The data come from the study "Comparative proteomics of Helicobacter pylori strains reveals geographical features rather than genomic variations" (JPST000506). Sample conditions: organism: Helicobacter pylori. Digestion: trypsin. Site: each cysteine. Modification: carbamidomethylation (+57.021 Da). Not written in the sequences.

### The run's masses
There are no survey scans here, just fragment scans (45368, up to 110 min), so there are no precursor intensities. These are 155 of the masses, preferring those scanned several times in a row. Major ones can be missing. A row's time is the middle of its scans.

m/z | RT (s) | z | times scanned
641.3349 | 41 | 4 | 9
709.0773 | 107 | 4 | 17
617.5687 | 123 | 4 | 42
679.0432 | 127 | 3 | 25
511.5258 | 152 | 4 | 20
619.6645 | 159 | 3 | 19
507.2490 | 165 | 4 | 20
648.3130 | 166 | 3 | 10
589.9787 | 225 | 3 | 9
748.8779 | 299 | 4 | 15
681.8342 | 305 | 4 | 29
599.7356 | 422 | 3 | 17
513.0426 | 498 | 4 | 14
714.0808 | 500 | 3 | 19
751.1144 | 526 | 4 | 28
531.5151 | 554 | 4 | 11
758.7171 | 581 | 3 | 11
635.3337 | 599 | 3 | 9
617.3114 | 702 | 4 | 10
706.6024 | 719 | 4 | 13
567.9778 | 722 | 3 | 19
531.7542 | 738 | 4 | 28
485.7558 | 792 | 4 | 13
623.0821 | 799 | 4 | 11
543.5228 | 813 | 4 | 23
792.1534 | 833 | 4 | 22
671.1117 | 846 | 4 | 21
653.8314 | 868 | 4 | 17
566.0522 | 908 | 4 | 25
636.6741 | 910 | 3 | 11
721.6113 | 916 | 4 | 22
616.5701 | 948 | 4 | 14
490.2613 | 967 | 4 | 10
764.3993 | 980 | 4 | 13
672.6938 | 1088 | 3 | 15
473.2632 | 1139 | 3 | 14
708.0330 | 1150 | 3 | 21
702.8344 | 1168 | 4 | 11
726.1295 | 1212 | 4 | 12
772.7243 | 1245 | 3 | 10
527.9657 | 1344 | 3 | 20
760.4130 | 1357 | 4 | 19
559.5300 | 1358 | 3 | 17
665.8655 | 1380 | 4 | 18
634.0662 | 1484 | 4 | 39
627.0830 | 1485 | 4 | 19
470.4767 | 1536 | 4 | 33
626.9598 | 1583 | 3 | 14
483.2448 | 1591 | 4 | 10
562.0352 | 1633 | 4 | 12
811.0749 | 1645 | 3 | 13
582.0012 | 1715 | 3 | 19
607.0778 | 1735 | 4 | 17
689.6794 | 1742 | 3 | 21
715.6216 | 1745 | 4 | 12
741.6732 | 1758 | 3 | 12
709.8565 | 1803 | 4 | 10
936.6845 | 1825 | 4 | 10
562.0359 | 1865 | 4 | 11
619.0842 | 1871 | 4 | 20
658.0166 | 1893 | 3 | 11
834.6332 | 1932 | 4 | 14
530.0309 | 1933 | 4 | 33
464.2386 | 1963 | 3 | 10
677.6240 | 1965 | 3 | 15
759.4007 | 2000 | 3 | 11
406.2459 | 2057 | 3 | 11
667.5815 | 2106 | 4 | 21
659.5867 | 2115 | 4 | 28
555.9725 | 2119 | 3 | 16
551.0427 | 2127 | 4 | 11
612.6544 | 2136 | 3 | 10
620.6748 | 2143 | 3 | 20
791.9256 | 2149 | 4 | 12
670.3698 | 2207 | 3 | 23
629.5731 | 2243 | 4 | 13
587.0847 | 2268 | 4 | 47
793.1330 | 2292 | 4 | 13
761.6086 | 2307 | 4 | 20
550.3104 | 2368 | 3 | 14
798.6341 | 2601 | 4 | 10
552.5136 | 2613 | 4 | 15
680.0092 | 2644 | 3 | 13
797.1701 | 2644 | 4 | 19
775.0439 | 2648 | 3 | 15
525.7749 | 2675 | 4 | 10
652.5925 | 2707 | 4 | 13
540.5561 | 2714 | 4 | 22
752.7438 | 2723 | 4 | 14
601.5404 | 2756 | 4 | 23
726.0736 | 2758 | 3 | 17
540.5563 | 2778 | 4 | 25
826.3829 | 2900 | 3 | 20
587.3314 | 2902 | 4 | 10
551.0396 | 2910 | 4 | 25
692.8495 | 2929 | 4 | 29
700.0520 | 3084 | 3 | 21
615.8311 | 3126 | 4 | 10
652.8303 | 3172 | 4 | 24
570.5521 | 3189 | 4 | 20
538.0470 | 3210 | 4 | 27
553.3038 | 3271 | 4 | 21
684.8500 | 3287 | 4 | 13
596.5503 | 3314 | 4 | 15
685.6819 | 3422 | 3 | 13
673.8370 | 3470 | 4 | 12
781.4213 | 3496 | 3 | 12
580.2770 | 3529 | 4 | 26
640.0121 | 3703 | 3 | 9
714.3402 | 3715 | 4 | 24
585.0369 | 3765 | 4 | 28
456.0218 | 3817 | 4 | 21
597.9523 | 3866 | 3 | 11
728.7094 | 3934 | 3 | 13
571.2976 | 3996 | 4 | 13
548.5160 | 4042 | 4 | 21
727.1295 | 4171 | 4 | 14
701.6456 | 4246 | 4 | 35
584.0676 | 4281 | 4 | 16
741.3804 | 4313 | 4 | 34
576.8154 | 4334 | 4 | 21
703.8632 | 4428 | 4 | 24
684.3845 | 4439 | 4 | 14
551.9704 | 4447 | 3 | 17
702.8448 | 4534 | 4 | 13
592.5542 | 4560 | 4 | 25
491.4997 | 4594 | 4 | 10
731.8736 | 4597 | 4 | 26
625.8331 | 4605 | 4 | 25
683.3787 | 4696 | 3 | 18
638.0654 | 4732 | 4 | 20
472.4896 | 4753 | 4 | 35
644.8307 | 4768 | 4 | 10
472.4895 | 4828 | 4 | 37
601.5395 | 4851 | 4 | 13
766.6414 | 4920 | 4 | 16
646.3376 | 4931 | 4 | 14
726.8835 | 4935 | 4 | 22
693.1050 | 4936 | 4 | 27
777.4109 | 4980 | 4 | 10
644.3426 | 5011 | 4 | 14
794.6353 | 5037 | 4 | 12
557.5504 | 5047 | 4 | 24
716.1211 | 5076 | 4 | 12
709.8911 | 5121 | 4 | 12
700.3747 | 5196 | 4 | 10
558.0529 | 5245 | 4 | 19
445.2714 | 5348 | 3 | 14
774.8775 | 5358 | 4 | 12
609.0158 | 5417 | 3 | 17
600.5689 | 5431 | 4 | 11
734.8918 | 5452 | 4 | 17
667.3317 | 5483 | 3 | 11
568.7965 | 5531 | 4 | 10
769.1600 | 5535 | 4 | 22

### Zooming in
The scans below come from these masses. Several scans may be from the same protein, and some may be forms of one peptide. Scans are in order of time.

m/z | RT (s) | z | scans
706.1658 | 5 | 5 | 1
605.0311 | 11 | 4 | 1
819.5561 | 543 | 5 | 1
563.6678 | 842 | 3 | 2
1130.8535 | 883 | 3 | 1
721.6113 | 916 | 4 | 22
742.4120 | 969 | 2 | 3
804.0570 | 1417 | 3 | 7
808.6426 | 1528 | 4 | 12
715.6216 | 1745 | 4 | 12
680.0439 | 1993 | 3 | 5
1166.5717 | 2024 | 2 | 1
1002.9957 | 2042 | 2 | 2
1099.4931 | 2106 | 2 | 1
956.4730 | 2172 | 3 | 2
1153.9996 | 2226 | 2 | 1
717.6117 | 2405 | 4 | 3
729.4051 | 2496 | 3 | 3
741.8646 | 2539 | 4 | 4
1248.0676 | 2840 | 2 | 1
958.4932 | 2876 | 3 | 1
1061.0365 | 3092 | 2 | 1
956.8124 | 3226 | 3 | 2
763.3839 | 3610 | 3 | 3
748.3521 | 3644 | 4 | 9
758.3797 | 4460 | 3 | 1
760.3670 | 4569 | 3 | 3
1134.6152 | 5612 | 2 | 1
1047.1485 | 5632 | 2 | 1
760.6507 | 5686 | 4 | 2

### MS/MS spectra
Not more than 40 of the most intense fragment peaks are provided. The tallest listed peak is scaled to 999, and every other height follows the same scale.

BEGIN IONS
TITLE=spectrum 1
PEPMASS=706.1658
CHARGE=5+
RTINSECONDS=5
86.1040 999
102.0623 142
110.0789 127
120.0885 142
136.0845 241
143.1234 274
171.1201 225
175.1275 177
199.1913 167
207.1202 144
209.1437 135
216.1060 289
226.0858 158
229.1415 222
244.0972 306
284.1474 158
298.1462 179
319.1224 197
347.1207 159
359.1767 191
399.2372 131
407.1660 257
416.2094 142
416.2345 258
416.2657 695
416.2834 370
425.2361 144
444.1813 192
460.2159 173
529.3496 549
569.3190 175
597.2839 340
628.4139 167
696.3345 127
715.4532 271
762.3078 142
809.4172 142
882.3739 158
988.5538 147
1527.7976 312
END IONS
Peak identities: y4 at 416.2657, y5 at 529.3496, y6 at 628.4139, y7 at 715.4532, y9 at 988.5538, y14 at 1527.7976, y4-NH3 at 399.2372, a2 at 143.1234, internal-PFN at 359.1767, internal-PFNT at 460.2159, internal-PFNTH at 597.2839
Putative IDs:
1) GLNEYAPFNTHVLEISLTPNRGDCLSVLGIAR (0.60)
Protein: Phenylalanine--tRNA ligase beta subunit (pheT, A0AAE7P5K8), if the peptide is right

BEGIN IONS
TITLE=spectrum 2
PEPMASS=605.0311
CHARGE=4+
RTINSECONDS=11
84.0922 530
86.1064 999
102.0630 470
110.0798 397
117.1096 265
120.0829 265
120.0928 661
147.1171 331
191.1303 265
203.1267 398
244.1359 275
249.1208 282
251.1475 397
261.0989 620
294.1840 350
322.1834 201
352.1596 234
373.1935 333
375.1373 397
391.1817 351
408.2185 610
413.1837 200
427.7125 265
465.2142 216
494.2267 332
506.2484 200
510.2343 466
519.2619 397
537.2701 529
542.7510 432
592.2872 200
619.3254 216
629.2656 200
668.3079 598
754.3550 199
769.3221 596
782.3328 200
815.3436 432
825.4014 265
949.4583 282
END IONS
Peak identities: y1 at 147.1171, y2 at 294.1840, y3 at 408.2185, y4 at 537.2701, y5 at 668.3079, y6 at 815.3436, b6 at 769.3221, b9++ at 542.7510, y4-H2O at 519.2619, y15-NH3++ at 949.4583, internal-MEN at 375.1373, internal-KDEH at 510.2343, imm. F at 120.0829
Putative IDs:
1) VCKDEHLMAFELEFMENFK (0.90)
Protein: Flagellar motor protein (AM496_02125, A0A0K9N1G5)

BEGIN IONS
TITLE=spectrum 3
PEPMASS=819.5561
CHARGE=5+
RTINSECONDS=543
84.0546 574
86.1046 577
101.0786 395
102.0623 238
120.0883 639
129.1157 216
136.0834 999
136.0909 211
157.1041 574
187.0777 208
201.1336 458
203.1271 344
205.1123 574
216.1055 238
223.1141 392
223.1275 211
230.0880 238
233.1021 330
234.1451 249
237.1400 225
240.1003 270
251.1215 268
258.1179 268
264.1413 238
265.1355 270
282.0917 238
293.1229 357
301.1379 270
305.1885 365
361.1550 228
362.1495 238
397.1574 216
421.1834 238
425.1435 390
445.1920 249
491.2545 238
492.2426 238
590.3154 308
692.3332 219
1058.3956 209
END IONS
Peak identities: y2 at 234.1451, y3 at 305.1885, y5 at 491.2545, y6 at 590.3154, b2 at 233.1021, b3 at 361.1550
Putative IDs:
1) TMQYLYHDGDTYQFM(+15.99)DTESYEQIALNDSQVGEASK (0.60)
Protein: a variant or close relative of Elongation factor P (efp, P56004), if the peptide is right

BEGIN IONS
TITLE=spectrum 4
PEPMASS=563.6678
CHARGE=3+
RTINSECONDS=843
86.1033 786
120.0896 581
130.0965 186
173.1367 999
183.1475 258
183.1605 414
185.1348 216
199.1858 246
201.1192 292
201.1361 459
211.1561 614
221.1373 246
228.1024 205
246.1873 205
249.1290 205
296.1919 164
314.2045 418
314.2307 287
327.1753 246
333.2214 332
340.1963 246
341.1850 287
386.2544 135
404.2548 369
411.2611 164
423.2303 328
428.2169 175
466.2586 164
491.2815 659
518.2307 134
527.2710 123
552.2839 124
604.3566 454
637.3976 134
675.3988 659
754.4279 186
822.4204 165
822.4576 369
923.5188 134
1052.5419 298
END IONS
Peak identities: y2 at 246.1873, y3 at 333.2214, y4 at 404.2548, y5 at 491.2815, y6 at 604.3566, y7 at 675.3988, y8 at 822.4576, y9 at 923.5188, y10 at 1052.5419, b2 at 201.1192, b3 at 314.2045, y4-H2O at 386.2544, b3-H2O at 296.1919
Putative IDs:
1) SIIIPLETFALSASVK (0.99)
Protein: Plasmid stabilization protein (HGK51_04210, A0ABD7CD56)

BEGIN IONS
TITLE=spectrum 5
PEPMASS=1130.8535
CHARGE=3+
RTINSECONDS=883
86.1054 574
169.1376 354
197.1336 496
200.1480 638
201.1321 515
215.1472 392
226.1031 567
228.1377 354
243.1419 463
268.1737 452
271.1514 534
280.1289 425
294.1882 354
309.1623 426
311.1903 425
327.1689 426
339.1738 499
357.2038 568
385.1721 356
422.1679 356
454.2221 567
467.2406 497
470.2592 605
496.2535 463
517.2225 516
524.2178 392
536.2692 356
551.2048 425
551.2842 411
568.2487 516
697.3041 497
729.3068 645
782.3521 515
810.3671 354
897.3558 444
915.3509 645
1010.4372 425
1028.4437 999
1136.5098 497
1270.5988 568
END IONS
Peak identities: y2 at 294.1882, y3 at 454.2221, y4 at 568.2487, y5 at 697.3041, y6 at 810.3671, y9 at 1136.5098, b8 at 729.3068, b10 at 915.3509, b11 at 1028.4437, b13 at 1270.5988, y4-NH3 at 551.2048, b9-H2O at 782.3521, b10-H2O at 897.3558, b11-H2O at 1010.4372, internal-LLEN at 470.2592
Putative IDs:
1) SVSSHSGSADLLENLGVNIEMNPTQLENCFK (0.90)
Protein: Anthranilate phosphoribosyltransferase (trpD, P56737)

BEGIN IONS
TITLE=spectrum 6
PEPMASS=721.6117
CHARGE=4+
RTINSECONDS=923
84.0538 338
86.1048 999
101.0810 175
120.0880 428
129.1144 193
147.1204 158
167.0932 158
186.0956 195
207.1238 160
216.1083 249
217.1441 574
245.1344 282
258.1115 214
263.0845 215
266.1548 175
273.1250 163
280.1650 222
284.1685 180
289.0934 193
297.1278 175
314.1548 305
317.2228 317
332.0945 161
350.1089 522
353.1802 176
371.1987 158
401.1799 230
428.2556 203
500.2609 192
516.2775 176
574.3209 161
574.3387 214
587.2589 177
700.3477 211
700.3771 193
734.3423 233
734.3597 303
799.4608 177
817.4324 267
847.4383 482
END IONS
Peak identities: y3 at 317.2228, y6 at 574.3209, y7 at 734.3423, y8 at 847.4383, b8 at 817.4324, y4-H2O at 428.2556, y5-NH3 at 500.2609, b3-H2O at 280.1650, b7-H2O at 700.3771, b8-H2O at 799.4608, internal-GAE at 258.1115, internal-SQG at 273.1250, internal-CGA at 289.0934, internal-PSVS at 371.1987, internal-SQGQ at 401.1799
Putative IDs:
1) LPSVSFSVISM(+15.99)DLPFSQGQICGAEGIK (0.60)
Protein: Thiol peroxidase (tpx, A0A1Q2P2V8), if the peptide is right

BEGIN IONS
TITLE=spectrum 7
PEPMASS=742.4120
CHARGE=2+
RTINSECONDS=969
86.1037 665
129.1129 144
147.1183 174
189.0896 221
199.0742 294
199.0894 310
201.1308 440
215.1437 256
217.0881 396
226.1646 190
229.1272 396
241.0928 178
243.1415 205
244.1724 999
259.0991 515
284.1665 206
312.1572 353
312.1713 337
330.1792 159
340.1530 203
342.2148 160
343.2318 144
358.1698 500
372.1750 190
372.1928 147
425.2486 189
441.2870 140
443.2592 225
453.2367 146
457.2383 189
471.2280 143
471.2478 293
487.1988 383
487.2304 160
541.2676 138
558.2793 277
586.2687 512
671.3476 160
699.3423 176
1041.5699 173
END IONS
Peak identities: y1 at 147.1183, y2 at 244.1724, y3 at 343.2318, y9 at 1041.5699, b2 at 217.0881, b3 at 330.1792, b4 at 443.2592, b5 at 558.2793, b6 at 671.3476, b2-H2O at 199.0742, b3-H2O at 312.1572, b4-H2O at 425.2486, a2 at 189.0896, internal-DLE-H2O at 340.1530, internal-DLE at 358.1698, internal-LEE at 372.1750, internal-LDLE at 471.2478
Putative IDs:
1) DTLLDLEEVIVPK (0.99)
Protein: Potassium channel protein (EGV97_02945, A0A1V3A3V3)

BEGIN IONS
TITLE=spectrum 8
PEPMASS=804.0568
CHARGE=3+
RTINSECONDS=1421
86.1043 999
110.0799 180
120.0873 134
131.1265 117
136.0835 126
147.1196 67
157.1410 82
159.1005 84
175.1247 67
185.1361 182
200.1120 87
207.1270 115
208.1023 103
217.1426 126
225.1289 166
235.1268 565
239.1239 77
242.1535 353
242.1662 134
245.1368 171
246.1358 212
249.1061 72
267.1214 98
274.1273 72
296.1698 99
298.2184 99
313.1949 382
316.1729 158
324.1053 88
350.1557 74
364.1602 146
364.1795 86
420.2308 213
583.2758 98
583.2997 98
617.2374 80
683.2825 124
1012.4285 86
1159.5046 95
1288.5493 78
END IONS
Peak identities: y1 at 147.1196, y3 at 420.2308, y4 at 583.2997, y8 at 1012.4285, y9 at 1159.5046, y10 at 1288.5493, b2 at 242.1535, b3 at 313.1949, b2-NH3 at 225.1289, b3-NH3 at 296.1698, internal-AIL at 298.2184, internal-LMA at 316.1729, internal-MAF at 350.1557, internal-PHE at 364.1602, internal-PHEFGD at 683.2825
Putative IDs:
1) IQAILMAFPHEFGDWAYCIK (0.90)
Protein: Agmatine/peptidylarginine deiminase (HG562_00245, A0AAE7P5M7)

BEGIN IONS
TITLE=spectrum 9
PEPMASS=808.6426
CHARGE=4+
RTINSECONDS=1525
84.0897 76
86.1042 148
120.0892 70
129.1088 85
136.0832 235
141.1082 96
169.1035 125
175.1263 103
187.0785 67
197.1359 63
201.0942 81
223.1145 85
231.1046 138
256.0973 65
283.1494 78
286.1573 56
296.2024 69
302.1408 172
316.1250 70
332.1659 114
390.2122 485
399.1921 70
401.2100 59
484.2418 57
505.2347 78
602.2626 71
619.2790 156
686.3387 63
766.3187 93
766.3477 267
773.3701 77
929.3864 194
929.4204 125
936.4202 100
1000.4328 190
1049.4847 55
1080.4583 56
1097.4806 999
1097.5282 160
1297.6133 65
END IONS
Peak identities: y3 at 390.2122, y4 at 505.2347, y5 at 619.2790, y6 at 766.3477, y7 at 929.4204, y8 at 1000.4328, y9 at 1097.4806, y11 at 1297.6133, b6 at 686.3387, b7 at 773.3701, b8 at 936.4202, b9 at 1049.4847, y2-NH3 at 286.1573, y5-NH3 at 602.2626, y9-NH3 at 1080.4583
Putative IDs:
1) LKEDAESYLGESVTEAVITVPAYFNDSQR (0.90)
Protein: Chaperone protein DnaK (dnaK, P55994)

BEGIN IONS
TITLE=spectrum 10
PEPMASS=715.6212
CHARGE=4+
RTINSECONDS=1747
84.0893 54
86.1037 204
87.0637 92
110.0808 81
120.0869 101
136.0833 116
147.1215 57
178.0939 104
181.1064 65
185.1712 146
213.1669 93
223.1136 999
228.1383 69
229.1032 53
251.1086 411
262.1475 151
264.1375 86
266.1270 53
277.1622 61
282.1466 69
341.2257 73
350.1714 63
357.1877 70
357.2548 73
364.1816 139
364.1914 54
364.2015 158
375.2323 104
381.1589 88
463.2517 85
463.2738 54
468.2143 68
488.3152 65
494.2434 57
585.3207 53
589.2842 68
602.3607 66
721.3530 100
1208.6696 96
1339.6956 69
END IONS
Peak identities: y2 at 262.1475, y3 at 375.2323, y4 at 488.3152, y5 at 602.3607, y11 at 1208.6696, y12 at 1339.6956, b2 at 251.1086, b3 at 364.1914, b4 at 463.2517, y5-NH3 at 585.3207, a2 at 223.1136, internal-LV-CO at 185.1712, internal-LV at 213.1669, internal-LN at 228.1383, internal-YL at 277.1622, internal-LLN at 341.2257, internal-GGEL at 357.1877, internal-HGGE at 381.1589
Putative IDs:
1) SYLVVPTTANFNNVMHGGELLNLLDK (0.90)
Protein: Protein VdlD (vdlD, P0A0Q7)

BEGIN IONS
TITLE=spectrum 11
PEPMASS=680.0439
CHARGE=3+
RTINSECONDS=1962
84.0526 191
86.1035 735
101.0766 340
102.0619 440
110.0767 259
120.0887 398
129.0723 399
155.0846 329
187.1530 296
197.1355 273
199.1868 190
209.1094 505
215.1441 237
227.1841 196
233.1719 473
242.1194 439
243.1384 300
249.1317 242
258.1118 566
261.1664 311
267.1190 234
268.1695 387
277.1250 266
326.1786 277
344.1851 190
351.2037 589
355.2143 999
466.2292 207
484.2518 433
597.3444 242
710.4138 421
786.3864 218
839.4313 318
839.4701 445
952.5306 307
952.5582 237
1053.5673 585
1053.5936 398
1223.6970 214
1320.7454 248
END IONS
Peak identities: y3 at 355.2143, y4 at 484.2518, y5 at 597.3444, y6 at 710.4138, y7 at 839.4701, y8 at 952.5582, y9 at 1053.5936, y11 at 1223.6970, y12 at 1320.7454, b3 at 258.1118, y4-H2O at 466.2292, internal-SPG at 242.1194, internal-PGL at 268.1695, internal-TIE-H2O at 326.1786, internal-TIE at 344.1851
Putative IDs:
1) GAEFLISPGLTIELLEHAK (0.99)
Protein: 2-dehydro-3-deoxy-phosphogluconate aldolase (BB451_04835, A0AB73R6F6)

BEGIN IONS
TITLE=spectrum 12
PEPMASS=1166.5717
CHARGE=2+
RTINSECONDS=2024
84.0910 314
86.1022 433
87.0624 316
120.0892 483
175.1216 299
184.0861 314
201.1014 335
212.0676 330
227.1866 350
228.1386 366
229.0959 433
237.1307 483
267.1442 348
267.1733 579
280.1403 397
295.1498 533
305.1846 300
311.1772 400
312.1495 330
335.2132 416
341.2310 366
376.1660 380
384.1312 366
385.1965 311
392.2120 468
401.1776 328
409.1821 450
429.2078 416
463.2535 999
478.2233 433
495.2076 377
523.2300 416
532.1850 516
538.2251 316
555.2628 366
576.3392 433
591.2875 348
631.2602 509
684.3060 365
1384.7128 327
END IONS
Peak identities: y3 at 305.1846, y4 at 392.2120, y5 at 463.2535, y6 at 576.3392, b2 at 295.1498, b3 at 409.1821, b4 at 523.2300, a2 at 267.1442, internal-FNN at 376.1660
Putative IDs:
1) FFNNITYLIVDGNNMIASTGK (0.45)
2) FFNNITYIIVDGNNMIASTGK (0.45)
Protein: Plasmid stabilization protein (HGK51_04210, A0ABD7CD56)

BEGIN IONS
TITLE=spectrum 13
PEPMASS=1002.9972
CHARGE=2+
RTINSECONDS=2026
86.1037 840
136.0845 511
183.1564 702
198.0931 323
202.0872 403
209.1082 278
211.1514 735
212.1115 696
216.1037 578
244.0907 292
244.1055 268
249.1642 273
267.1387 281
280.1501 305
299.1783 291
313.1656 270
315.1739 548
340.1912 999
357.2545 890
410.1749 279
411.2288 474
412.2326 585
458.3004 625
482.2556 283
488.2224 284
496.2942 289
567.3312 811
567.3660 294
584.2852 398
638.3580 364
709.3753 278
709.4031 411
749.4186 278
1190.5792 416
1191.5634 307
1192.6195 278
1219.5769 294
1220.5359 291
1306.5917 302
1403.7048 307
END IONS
Peak identities: y4 at 496.2942, y5 at 567.3312, y10 at 1219.5769, y12 at 1403.7048, b5 at 488.2224, b11-H2O at 1190.5792, b11-H2O isotope at 1191.5634
Putative IDs:
1) LDAGMLAIFFENDAHALR isolated at M+1 (0.85)
Protein: a variant or close relative of Flagellar motor switch protein (HPATCC43504_01324, A0AAD1DCD8)

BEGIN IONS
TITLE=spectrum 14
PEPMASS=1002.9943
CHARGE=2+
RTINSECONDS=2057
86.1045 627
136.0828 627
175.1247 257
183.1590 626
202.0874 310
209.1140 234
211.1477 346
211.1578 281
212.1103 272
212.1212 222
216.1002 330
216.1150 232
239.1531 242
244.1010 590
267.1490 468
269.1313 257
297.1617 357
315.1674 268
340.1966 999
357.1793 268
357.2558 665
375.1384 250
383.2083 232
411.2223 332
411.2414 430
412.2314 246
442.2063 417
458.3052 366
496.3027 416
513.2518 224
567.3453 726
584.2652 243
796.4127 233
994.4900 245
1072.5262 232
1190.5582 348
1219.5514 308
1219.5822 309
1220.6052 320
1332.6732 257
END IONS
Peak identities: y1 at 175.1247, y4 at 496.3027, y5 at 567.3453, y7 at 796.4127, y9 at 1072.5262, y10 at 1219.5822, y11 at 1332.6732, b4 at 357.1793, internal-DAGM at 375.1384, y10 isotope at 1220.6052
Putative IDs:
1) LDAGMLAIFFENDAHALR isolated at M+1 (0.90)
Protein: a variant or close relative of Flagellar motor switch protein (HPATCC43504_01324, A0AAD1DCD8)

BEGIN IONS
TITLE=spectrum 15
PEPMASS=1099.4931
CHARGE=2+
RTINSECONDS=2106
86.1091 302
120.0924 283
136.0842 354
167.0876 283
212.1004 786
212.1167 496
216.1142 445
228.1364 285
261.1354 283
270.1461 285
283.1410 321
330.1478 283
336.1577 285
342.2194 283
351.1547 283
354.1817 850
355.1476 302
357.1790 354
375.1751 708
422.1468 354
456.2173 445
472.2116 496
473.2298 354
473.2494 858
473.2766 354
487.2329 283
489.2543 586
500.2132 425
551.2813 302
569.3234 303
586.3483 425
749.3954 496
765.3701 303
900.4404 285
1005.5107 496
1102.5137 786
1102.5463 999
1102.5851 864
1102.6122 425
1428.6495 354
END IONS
Peak identities: no ion series assigned
Putative IDs: unknown

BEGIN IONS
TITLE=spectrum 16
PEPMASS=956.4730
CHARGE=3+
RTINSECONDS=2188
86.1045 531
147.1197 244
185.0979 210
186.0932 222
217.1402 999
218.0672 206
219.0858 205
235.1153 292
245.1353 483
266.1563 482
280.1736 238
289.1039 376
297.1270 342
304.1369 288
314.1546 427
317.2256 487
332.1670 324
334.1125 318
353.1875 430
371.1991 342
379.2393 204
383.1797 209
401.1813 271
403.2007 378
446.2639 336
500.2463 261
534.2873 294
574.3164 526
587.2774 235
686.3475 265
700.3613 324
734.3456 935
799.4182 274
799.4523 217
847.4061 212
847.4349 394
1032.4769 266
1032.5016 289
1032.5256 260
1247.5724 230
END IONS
Peak identities: y3 at 317.2256, y4 at 446.2639, y6 at 574.3164, y7 at 734.3456, y8 at 847.4349, y10 at 1032.5256, y12 at 1247.5724, b3-H2O at 280.1736, b4-H2O at 379.2393, b7-H2O at 700.3613, b8-H2O at 799.4182, internal-ISM-H2O at 314.1546, internal-ISM at 332.1670, internal-SMD at 334.1125, internal-PSVS at 371.1991, internal-SQGQ at 401.1813
Putative IDs:
1) LPSVSFSVISMDLPFSQGQICGAEGIK (0.90)
Protein: Thiol peroxidase (tpx, A0A1Q2P2V8)

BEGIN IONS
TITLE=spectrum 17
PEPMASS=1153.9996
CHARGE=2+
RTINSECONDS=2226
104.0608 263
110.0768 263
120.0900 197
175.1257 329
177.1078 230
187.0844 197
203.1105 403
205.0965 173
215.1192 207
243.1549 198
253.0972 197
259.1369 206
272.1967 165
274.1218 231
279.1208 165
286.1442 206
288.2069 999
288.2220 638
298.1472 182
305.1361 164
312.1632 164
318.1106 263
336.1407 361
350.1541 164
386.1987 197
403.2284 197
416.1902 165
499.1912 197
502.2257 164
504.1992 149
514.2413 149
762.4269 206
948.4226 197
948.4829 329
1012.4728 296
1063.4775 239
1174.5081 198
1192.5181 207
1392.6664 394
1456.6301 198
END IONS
Peak identities: y1 at 175.1257, y2 at 288.2069, y3 at 403.2284, y8 at 1012.4728, y12 at 1456.6301, b2 at 205.0965, b3 at 336.1407, y3-NH3 at 386.1987, y8-CH4SO at 948.4829, y12-CH4SO at 1392.6664, b2-H2O at 187.0844, b5-H2O at 504.1992, a2 at 177.1078, internal-ADV at 286.1442, internal-MAD at 318.1106, internal-FMA at 350.1541
Putative IDs:
1) GFMADVTESLEDGEYLM(+15.99)DIR (0.90)
Protein: Chemotaxis protein CheY (AA973_01960, A0A1A9HAR0)

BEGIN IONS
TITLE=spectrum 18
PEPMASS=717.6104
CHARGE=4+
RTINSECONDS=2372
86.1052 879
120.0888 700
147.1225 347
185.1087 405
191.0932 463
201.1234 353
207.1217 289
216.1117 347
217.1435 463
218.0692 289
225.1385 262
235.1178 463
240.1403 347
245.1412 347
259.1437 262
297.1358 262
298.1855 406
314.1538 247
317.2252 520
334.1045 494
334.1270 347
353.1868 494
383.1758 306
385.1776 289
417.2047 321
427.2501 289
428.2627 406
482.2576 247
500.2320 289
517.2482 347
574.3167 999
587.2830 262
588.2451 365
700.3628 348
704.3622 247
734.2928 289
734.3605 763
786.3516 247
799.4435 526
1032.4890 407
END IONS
The same neutral mass as scan 16, in a different charge state, but 3 min later. Shared peaks include scan 16's y3, y6 and y7.
Peak identities: y3 at 317.2252, y5++ at 259.1437, y6 at 574.3167, y7 at 734.3605, y10 at 1032.4890, b3 at 298.1855, y4-H2O at 428.2627, b7-H2O at 700.3628, b8-H2O at 799.4435, internal-SMD at 334.1045, internal-PFSQG at 517.2482
Putative IDs:
1) LPSVSFSVISMDLPFSQGQICGAEGIK (0.60)
Protein: Thiol peroxidase (tpx, A0A1Q2P2V8), if the peptide is right

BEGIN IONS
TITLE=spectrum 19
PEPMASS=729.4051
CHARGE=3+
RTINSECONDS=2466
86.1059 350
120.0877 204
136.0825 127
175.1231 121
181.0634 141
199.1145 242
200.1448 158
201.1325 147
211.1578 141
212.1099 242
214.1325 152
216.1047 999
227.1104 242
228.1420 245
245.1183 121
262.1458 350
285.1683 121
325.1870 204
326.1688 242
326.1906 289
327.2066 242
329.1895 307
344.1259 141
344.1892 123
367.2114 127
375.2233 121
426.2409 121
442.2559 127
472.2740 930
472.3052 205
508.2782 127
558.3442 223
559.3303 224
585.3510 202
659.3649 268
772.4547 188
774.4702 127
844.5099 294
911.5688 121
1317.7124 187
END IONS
Peak identities: y2 at 262.1458, y3 at 375.2233, y4 at 472.2740, y5 at 585.3510, y8 at 911.5688, b2 at 216.1047, b3 at 329.1895, b4 at 442.2559, y2-NH3 at 245.1183, internal-PLD at 326.1688, internal-IVN at 327.2066
Putative IDs:
1) TNLLTYGGGGDLIVNLIPLDK (0.90)
Protein: Outer membrane beta-barrel protein (B0X56_08200, A0A1A9GTB0)

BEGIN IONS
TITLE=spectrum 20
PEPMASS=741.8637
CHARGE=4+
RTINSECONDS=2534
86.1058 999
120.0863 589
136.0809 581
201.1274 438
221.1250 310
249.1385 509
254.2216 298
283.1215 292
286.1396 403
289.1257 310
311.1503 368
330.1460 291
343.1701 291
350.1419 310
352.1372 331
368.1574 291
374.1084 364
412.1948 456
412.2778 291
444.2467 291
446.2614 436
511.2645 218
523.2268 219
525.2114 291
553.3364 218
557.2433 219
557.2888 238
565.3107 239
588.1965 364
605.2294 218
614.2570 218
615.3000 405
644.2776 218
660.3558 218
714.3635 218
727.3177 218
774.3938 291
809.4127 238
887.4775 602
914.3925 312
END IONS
Peak identities: y4 at 446.2614, y6 at 660.3558, y7 at 774.3938, y8 at 887.4775, y8++ at 444.2467, y2-NH3 at 201.1274, b3-H2O at 286.1396, b6-H2O at 727.3177
Putative IDs:
1) TTTFYMICGLLEPSGGSVYLNDVDLAK (0.60)
Protein: LPS export ABC transporter ATP-binding protein (lptB, A0A086RTQ6), if the peptide is right

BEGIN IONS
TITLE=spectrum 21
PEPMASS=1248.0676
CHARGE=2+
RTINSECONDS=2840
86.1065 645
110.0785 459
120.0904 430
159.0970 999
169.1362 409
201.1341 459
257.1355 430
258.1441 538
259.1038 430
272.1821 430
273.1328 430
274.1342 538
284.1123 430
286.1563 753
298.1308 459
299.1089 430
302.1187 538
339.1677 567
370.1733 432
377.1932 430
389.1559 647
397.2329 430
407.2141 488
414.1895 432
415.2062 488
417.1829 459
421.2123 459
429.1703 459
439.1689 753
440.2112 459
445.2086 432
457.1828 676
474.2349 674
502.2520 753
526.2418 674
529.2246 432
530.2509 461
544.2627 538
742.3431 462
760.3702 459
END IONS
Peak identities: b2 at 286.1563, b3 at 415.2062
Putative IDs:
1) REETQTYDGSEIRMYMEQTK (0.50)
Protein: Secreted protein (RGC63_06395, A0AAW9KIP1), if the peptide is right

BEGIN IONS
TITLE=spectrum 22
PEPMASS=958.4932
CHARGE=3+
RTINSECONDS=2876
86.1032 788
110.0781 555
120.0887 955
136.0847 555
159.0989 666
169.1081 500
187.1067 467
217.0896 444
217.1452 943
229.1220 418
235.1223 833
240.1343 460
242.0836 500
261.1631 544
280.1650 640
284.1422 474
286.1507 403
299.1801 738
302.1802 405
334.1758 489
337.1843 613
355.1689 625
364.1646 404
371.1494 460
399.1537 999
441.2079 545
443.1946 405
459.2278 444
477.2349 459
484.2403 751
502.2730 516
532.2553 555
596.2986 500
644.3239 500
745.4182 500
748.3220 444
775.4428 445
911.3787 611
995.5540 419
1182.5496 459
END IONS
Peak identities: y6 at 748.3220, y7 at 911.3787, y10 at 1182.5496, y2-H2O at 286.1507, b4-H2O at 443.1946, a2 at 217.1452
Putative IDs:
1) MLSEFLLANPHVLLISAIYTNDNER (0.50)
2) MLSEFLLANPHVLLISAIYTN(+0.98)NNER (0.10)
Protein: Methyl-accepting chemotaxis protein (F7218_01955, A0A7K1NZ06) (or a close relative), if the peptide is right

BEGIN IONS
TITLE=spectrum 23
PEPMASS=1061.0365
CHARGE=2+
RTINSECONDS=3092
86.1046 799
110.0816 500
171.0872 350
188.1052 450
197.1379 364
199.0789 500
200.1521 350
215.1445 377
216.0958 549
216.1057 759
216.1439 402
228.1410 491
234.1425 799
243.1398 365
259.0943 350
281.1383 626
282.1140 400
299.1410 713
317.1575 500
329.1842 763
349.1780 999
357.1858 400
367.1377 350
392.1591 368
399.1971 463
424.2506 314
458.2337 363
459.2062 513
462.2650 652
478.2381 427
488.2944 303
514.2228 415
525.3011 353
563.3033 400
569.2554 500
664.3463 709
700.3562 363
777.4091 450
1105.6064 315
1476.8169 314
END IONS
Peak identities: y2 at 234.1425, y3 at 349.1780, y4 at 462.2650, y5 at 563.3033, y6 at 664.3463, y7 at 777.4091, y10 at 1105.6064, y13 at 1476.8169, b2 at 216.0958, b3 at 317.1575, b2-NH3 at 199.0789, b3-H2O at 299.1410, b5-H2O at 514.2228, a2 at 188.1052, internal-EE at 259.0943, internal-QSL at 329.1842, internal-SLEE at 459.2062
Putative IDs:
1) NTTQSLEEITNIITTIDSK (0.99)
Protein: Methyl-accepting chemotaxis protein (F7218_01955, A0A7K1NZ06)

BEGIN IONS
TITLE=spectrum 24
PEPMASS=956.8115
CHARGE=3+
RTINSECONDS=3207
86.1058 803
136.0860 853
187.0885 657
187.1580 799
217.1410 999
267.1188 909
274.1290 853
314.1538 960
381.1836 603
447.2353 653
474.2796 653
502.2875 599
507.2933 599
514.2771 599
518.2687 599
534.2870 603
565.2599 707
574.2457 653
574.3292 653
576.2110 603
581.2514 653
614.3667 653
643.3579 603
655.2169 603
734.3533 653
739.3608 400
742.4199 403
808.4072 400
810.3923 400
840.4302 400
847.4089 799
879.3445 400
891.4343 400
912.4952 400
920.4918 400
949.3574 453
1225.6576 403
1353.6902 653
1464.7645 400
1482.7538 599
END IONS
Peak identities: no ion series assigned
Putative IDs: not identified

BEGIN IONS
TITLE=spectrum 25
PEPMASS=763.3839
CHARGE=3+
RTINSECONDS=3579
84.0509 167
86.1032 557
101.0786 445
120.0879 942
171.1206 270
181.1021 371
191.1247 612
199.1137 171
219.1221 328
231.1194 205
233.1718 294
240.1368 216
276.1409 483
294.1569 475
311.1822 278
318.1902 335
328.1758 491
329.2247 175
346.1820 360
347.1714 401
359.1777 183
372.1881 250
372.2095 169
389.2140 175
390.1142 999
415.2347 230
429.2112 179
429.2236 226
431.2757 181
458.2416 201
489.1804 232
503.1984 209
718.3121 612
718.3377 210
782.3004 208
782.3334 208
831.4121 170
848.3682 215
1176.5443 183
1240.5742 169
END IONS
Peak identities: y2 at 294.1569, y6 at 782.3334, y10 at 1240.5742, b3 at 347.1714, y2-H2O at 276.1409, y6-CH4SO at 718.3121, y7-CH4SO at 831.4121, a2 at 191.1247
Putative IDs:
1) AFQFLGLSALPTFICNDVM(+15.99)K (0.60)
Protein: a variant or close relative of NAD(P)H-dependent oxidoreductase (F7218_07480, A0A5M8VN75), if the peptide is right

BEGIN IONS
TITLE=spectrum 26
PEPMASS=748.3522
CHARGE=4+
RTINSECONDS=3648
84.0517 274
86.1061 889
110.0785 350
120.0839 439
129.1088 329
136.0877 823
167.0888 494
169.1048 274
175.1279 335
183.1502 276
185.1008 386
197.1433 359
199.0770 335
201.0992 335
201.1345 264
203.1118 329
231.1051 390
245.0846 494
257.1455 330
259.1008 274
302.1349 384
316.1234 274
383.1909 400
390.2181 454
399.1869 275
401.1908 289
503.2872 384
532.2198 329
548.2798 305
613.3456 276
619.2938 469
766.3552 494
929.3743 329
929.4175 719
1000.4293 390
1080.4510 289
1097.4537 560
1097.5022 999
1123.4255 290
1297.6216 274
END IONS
Against scan 9, the neutral mass is about 241.16 Da lighter. Shared peaks include scan 9's y3, y5, y6, y7, y8, y9 and y11.
Peak identities: y3 at 390.2181, y5 at 619.2938, y6 at 766.3552, y7 at 929.4175, y8 at 1000.4293, y9 at 1097.5022, y11 at 1297.6216, b2 at 245.0846, b3 at 316.1234, y9-NH3 at 1080.4510, internal-TEA at 302.1349, imm. F at 120.0839
Putative IDs:
1) EDAESYLGESVTEAVITVPAYFNDSQR (0.90)
Protein: Chaperone protein DnaK (dnaK, P55994)

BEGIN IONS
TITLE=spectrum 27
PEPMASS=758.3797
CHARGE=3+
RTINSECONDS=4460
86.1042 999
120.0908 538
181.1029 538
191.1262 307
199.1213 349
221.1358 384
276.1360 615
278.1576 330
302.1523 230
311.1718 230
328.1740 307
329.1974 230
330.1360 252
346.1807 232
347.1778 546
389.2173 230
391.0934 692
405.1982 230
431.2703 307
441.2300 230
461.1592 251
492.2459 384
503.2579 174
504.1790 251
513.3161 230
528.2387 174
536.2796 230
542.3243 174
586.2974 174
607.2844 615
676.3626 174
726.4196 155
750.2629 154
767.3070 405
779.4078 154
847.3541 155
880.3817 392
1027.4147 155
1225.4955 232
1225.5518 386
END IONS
Peak identities: y2 at 278.1576, y4 at 492.2459, y5 at 607.2844, y6 at 767.3070, y7 at 880.3817, y10 at 1225.5518, b3 at 347.1778, y6-NH3 at 750.2629, b3-NH3 at 330.1360, internal-PTF at 346.1807, internal-QFL at 389.2173, internal-CN(+0.98)D at 391.0934, internal-FLGL at 431.2703, internal-ICN(+0.98)D at 504.1790, internal-FQFL at 536.2796
Putative IDs:
1) AFQFLGLSALPTFICN(+0.98)DVMK (0.90)
Protein: a variant or close relative of NAD(P)H-dependent oxidoreductase (F7218_07480, A0A5M8VN75)

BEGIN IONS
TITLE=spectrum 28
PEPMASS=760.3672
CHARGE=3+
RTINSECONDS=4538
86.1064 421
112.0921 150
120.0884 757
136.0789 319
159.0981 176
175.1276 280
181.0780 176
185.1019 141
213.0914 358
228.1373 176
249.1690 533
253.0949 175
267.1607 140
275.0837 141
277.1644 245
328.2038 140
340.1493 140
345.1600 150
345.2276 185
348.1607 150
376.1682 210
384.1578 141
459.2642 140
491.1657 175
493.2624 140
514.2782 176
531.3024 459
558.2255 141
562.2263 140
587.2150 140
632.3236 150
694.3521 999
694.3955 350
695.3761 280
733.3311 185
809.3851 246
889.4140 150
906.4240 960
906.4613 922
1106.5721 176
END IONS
Peak identities: y3 at 345.2276, y4 at 531.3024, y5 at 694.3521, y6 at 809.3851, y7 at 906.4613, y9 at 1106.5721, b2 at 277.1644, y3-NH3 at 328.2038, y4-NH3 at 514.2782, y7-NH3 at 889.4140, b6-H2O at 733.3311, a1 at 136.0789, a2 at 249.1690, internal-PD at 213.0914, internal-LN at 228.1373, internal-NC at 275.0837, internal-PDYW at 562.2263
Putative IDs:
1) YLLNCSFFQSLPDYWGLR (0.90)
Protein: Arginine decarboxylase (AM496_03255, A0ABD4B6K2)

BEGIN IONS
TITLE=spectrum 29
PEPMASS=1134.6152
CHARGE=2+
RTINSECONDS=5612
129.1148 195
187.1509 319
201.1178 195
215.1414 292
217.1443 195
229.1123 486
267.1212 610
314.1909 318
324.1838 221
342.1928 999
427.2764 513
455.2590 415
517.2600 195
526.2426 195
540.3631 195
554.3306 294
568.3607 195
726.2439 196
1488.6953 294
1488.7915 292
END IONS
Peak identities: y13 at 1488.7915, b3 at 342.1928, b4 at 455.2590, b5 at 568.3607, b3-H2O at 324.1838, a3 at 314.1909, a4 at 427.2764, a5 at 540.3631, internal-PMILV at 554.3306, imm. R at 129.1148
Putative IDs:
1) IPMILVLGNEEVETEILSIR (0.60)
Protein: Threonine--tRNA ligase (thrS, P56071), if the peptide is right

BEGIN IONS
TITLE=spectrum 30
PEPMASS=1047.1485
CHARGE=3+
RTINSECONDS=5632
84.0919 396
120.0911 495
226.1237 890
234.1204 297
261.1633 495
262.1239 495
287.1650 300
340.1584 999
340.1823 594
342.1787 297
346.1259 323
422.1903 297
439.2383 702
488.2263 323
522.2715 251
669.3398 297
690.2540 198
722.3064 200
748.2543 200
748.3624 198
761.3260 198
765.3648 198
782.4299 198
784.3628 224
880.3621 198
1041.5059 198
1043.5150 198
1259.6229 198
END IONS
Peak identities: y2 at 261.1633, y4 at 522.2715, y5 at 669.3398, y6 at 782.4299, y9 at 1259.6229, a3 at 340.1584, parent-NH3+++ at 1041.5059, internal-QNV at 342.1787, internal-SEE at 346.1259, internal-PQNV at 439.2383
Putative IDs:
1) GYFPQNVSEEISGEETLYQWLFNFNK (0.60)
Protein: Probable ATP-binding protein YbiT (RGC63_02545, A0AAW9KN08), if the peptide is right

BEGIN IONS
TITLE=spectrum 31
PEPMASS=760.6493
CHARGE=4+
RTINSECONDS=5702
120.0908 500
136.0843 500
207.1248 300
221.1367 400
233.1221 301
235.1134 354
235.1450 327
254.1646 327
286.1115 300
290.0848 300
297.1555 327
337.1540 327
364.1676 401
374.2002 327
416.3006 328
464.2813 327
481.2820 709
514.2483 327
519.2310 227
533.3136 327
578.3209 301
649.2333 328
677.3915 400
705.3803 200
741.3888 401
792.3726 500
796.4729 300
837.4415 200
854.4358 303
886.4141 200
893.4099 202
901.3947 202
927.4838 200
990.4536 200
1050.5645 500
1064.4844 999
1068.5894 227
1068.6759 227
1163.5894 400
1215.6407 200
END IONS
Peak identities: y4 at 416.3006, y6 at 705.3803, y7 at 792.3726, y8 at 893.4099, y10 at 1064.4844, y11 at 1163.5894, b3 at 374.2002, b7 at 741.3888, b8 at 854.4358, b10 at 1068.5894, b11 at 1215.6407, y9-NH3 at 990.4536, b8-NH3 at 837.4415, b10-H2O at 1050.5645, a2 at 233.1221, internal-PIPVG at 464.2813, internal-PIPVGN at 578.3209
Putative IDs:
1) YPIPVGNLLTFLASINYVGNTSCEVGIK (0.90)
Protein: Protein VdlD (vdlD, P0A0Q7)

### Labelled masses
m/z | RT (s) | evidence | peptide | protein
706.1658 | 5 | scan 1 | GLNEYAPFNTHVLEISLTPNRGDCLSVLGIAR (uncertain) | pheT, if the peptide is right
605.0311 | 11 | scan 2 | VCKDEHLMAFELEFMENFK | Flagellar motor protein (A0A0K9N1G5)
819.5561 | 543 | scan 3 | TMQYLYHDGDTYQFM(+15.99)DTESYEQIALNDSQVGEASK (uncertain) | a variant or close relative of efp, if the peptide is right
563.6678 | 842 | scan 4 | SIIIPLETFALSASVK | Plasmid stabilization protein (A0ABD7CD56)
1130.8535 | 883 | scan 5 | SVSSHSGSADLLENLGVNIEMNPTQLENCFK | trpD
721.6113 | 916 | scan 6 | LPSVSFSVISM(+15.99)DLPFSQGQICGAEGIK (uncertain) | tpx, if the peptide is right
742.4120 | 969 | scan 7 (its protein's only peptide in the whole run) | DTLLDLEEVIVPK | Potassium channel protein (A0A1V3A3V3) (rests on one peptide)
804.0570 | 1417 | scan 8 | IQAILMAFPHEFGDWAYCIK | Agmatine/peptidylarginine deiminase (A0AAE7P5M7)
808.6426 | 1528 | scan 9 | LKEDAESYLGESVTEAVITVPAYFNDSQR | dnaK
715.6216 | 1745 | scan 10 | SYLVVPTTANFNNVMHGGELLNLLDK | vdlD
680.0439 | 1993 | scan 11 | GAEFLISPGLTIELLEHAK | 2-dehydro-3-deoxy-phosphogluconate aldolase (A0AB73R6F6)
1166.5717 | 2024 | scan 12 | FFNNITYLIVDGNNMIASTGK (I or L uncertain) | Plasmid stabilization protein (A0ABD7CD56)
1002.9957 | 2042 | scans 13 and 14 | LDAGMLAIFFENDAHALR isolated at M+1 | a variant or close relative of Flagellar motor switch protein (A0AAD1DCD8)
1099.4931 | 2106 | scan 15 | unknown | -
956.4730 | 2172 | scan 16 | LPSVSFSVISMDLPFSQGQICGAEGIK | tpx
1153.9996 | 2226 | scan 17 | GFMADVTESLEDGEYLM(+15.99)DIR | Chemotaxis protein CheY (A0A1A9HAR0)
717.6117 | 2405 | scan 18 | LPSVSFSVISMDLPFSQGQICGAEGIK (uncertain) | tpx, if the peptide is right
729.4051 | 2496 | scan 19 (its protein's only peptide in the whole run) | TNLLTYGGGGDLIVNLIPLDK | Outer membrane beta-barrel protein (A0A1A9GTB0) (rests on one peptide)
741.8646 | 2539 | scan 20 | TTTFYMICGLLEPSGGSVYLNDVDLAK (uncertain) | lptB, if the peptide is right
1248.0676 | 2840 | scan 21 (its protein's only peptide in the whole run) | REETQTYDGSEIRMYMEQTK (uncertain) | Secreted protein (A0AAW9KIP1), if the peptide is right (rests on one peptide)
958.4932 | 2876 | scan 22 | MLSEFLLANPHVLLISAIYTNDNER (only a guess) | Methyl-accepting chemotaxis protein (A0A7K1NZ06) (or a close relative), if the peptide is right
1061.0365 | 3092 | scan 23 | NTTQSLEEITNIITTIDSK | Methyl-accepting chemotaxis protein (A0A7K1NZ06)
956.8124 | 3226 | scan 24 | unknown | -
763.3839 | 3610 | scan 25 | AFQFLGLSALPTFICNDVM(+15.99)K (uncertain) | a variant or close relative of NAD(P)H-dependent oxidoreductase (A0A5M8VN75), if the peptide is right
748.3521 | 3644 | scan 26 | EDAESYLGESVTEAVITVPAYFNDSQR | dnaK
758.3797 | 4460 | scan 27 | AFQFLGLSALPTFICN(+0.98)DVMK | a variant or close relative of NAD(P)H-dependent oxidoreductase (A0A5M8VN75)
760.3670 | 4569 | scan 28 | YLLNCSFFQSLPDYWGLR | Arginine decarboxylase (A0ABD4B6K2)
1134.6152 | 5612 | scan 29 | IPMILVLGNEEVETEILSIR (uncertain) | thrS, if the peptide is right
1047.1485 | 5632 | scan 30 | GYFPQNVSEEISGEETLYQWLFNFNK (uncertain) | Probable ATP-binding protein YbiT (A0AAW9KN08), if the peptide is right
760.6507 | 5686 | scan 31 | YPIPVGNLLTFLASINYVGNTSCEVGIK | vdlD

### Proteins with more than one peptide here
- Scans 4 and 12: 2 peptides of Plasmid stabilization protein (HGK51_04210, A0ABD7CD56). These scans cover residues 146-161 and 242-262 of its 564 residues.
- Scans 9 and 26: 2 peptides of Chaperone protein DnaK (dnaK, P55994). These scans cover residues 122-150 of its 620 residues.
- Scans 10 and 31: 2 peptides of Protein VdlD (vdlD, P0A0Q7). These scans cover residues 27-52 and 78-105 of its 174 residues.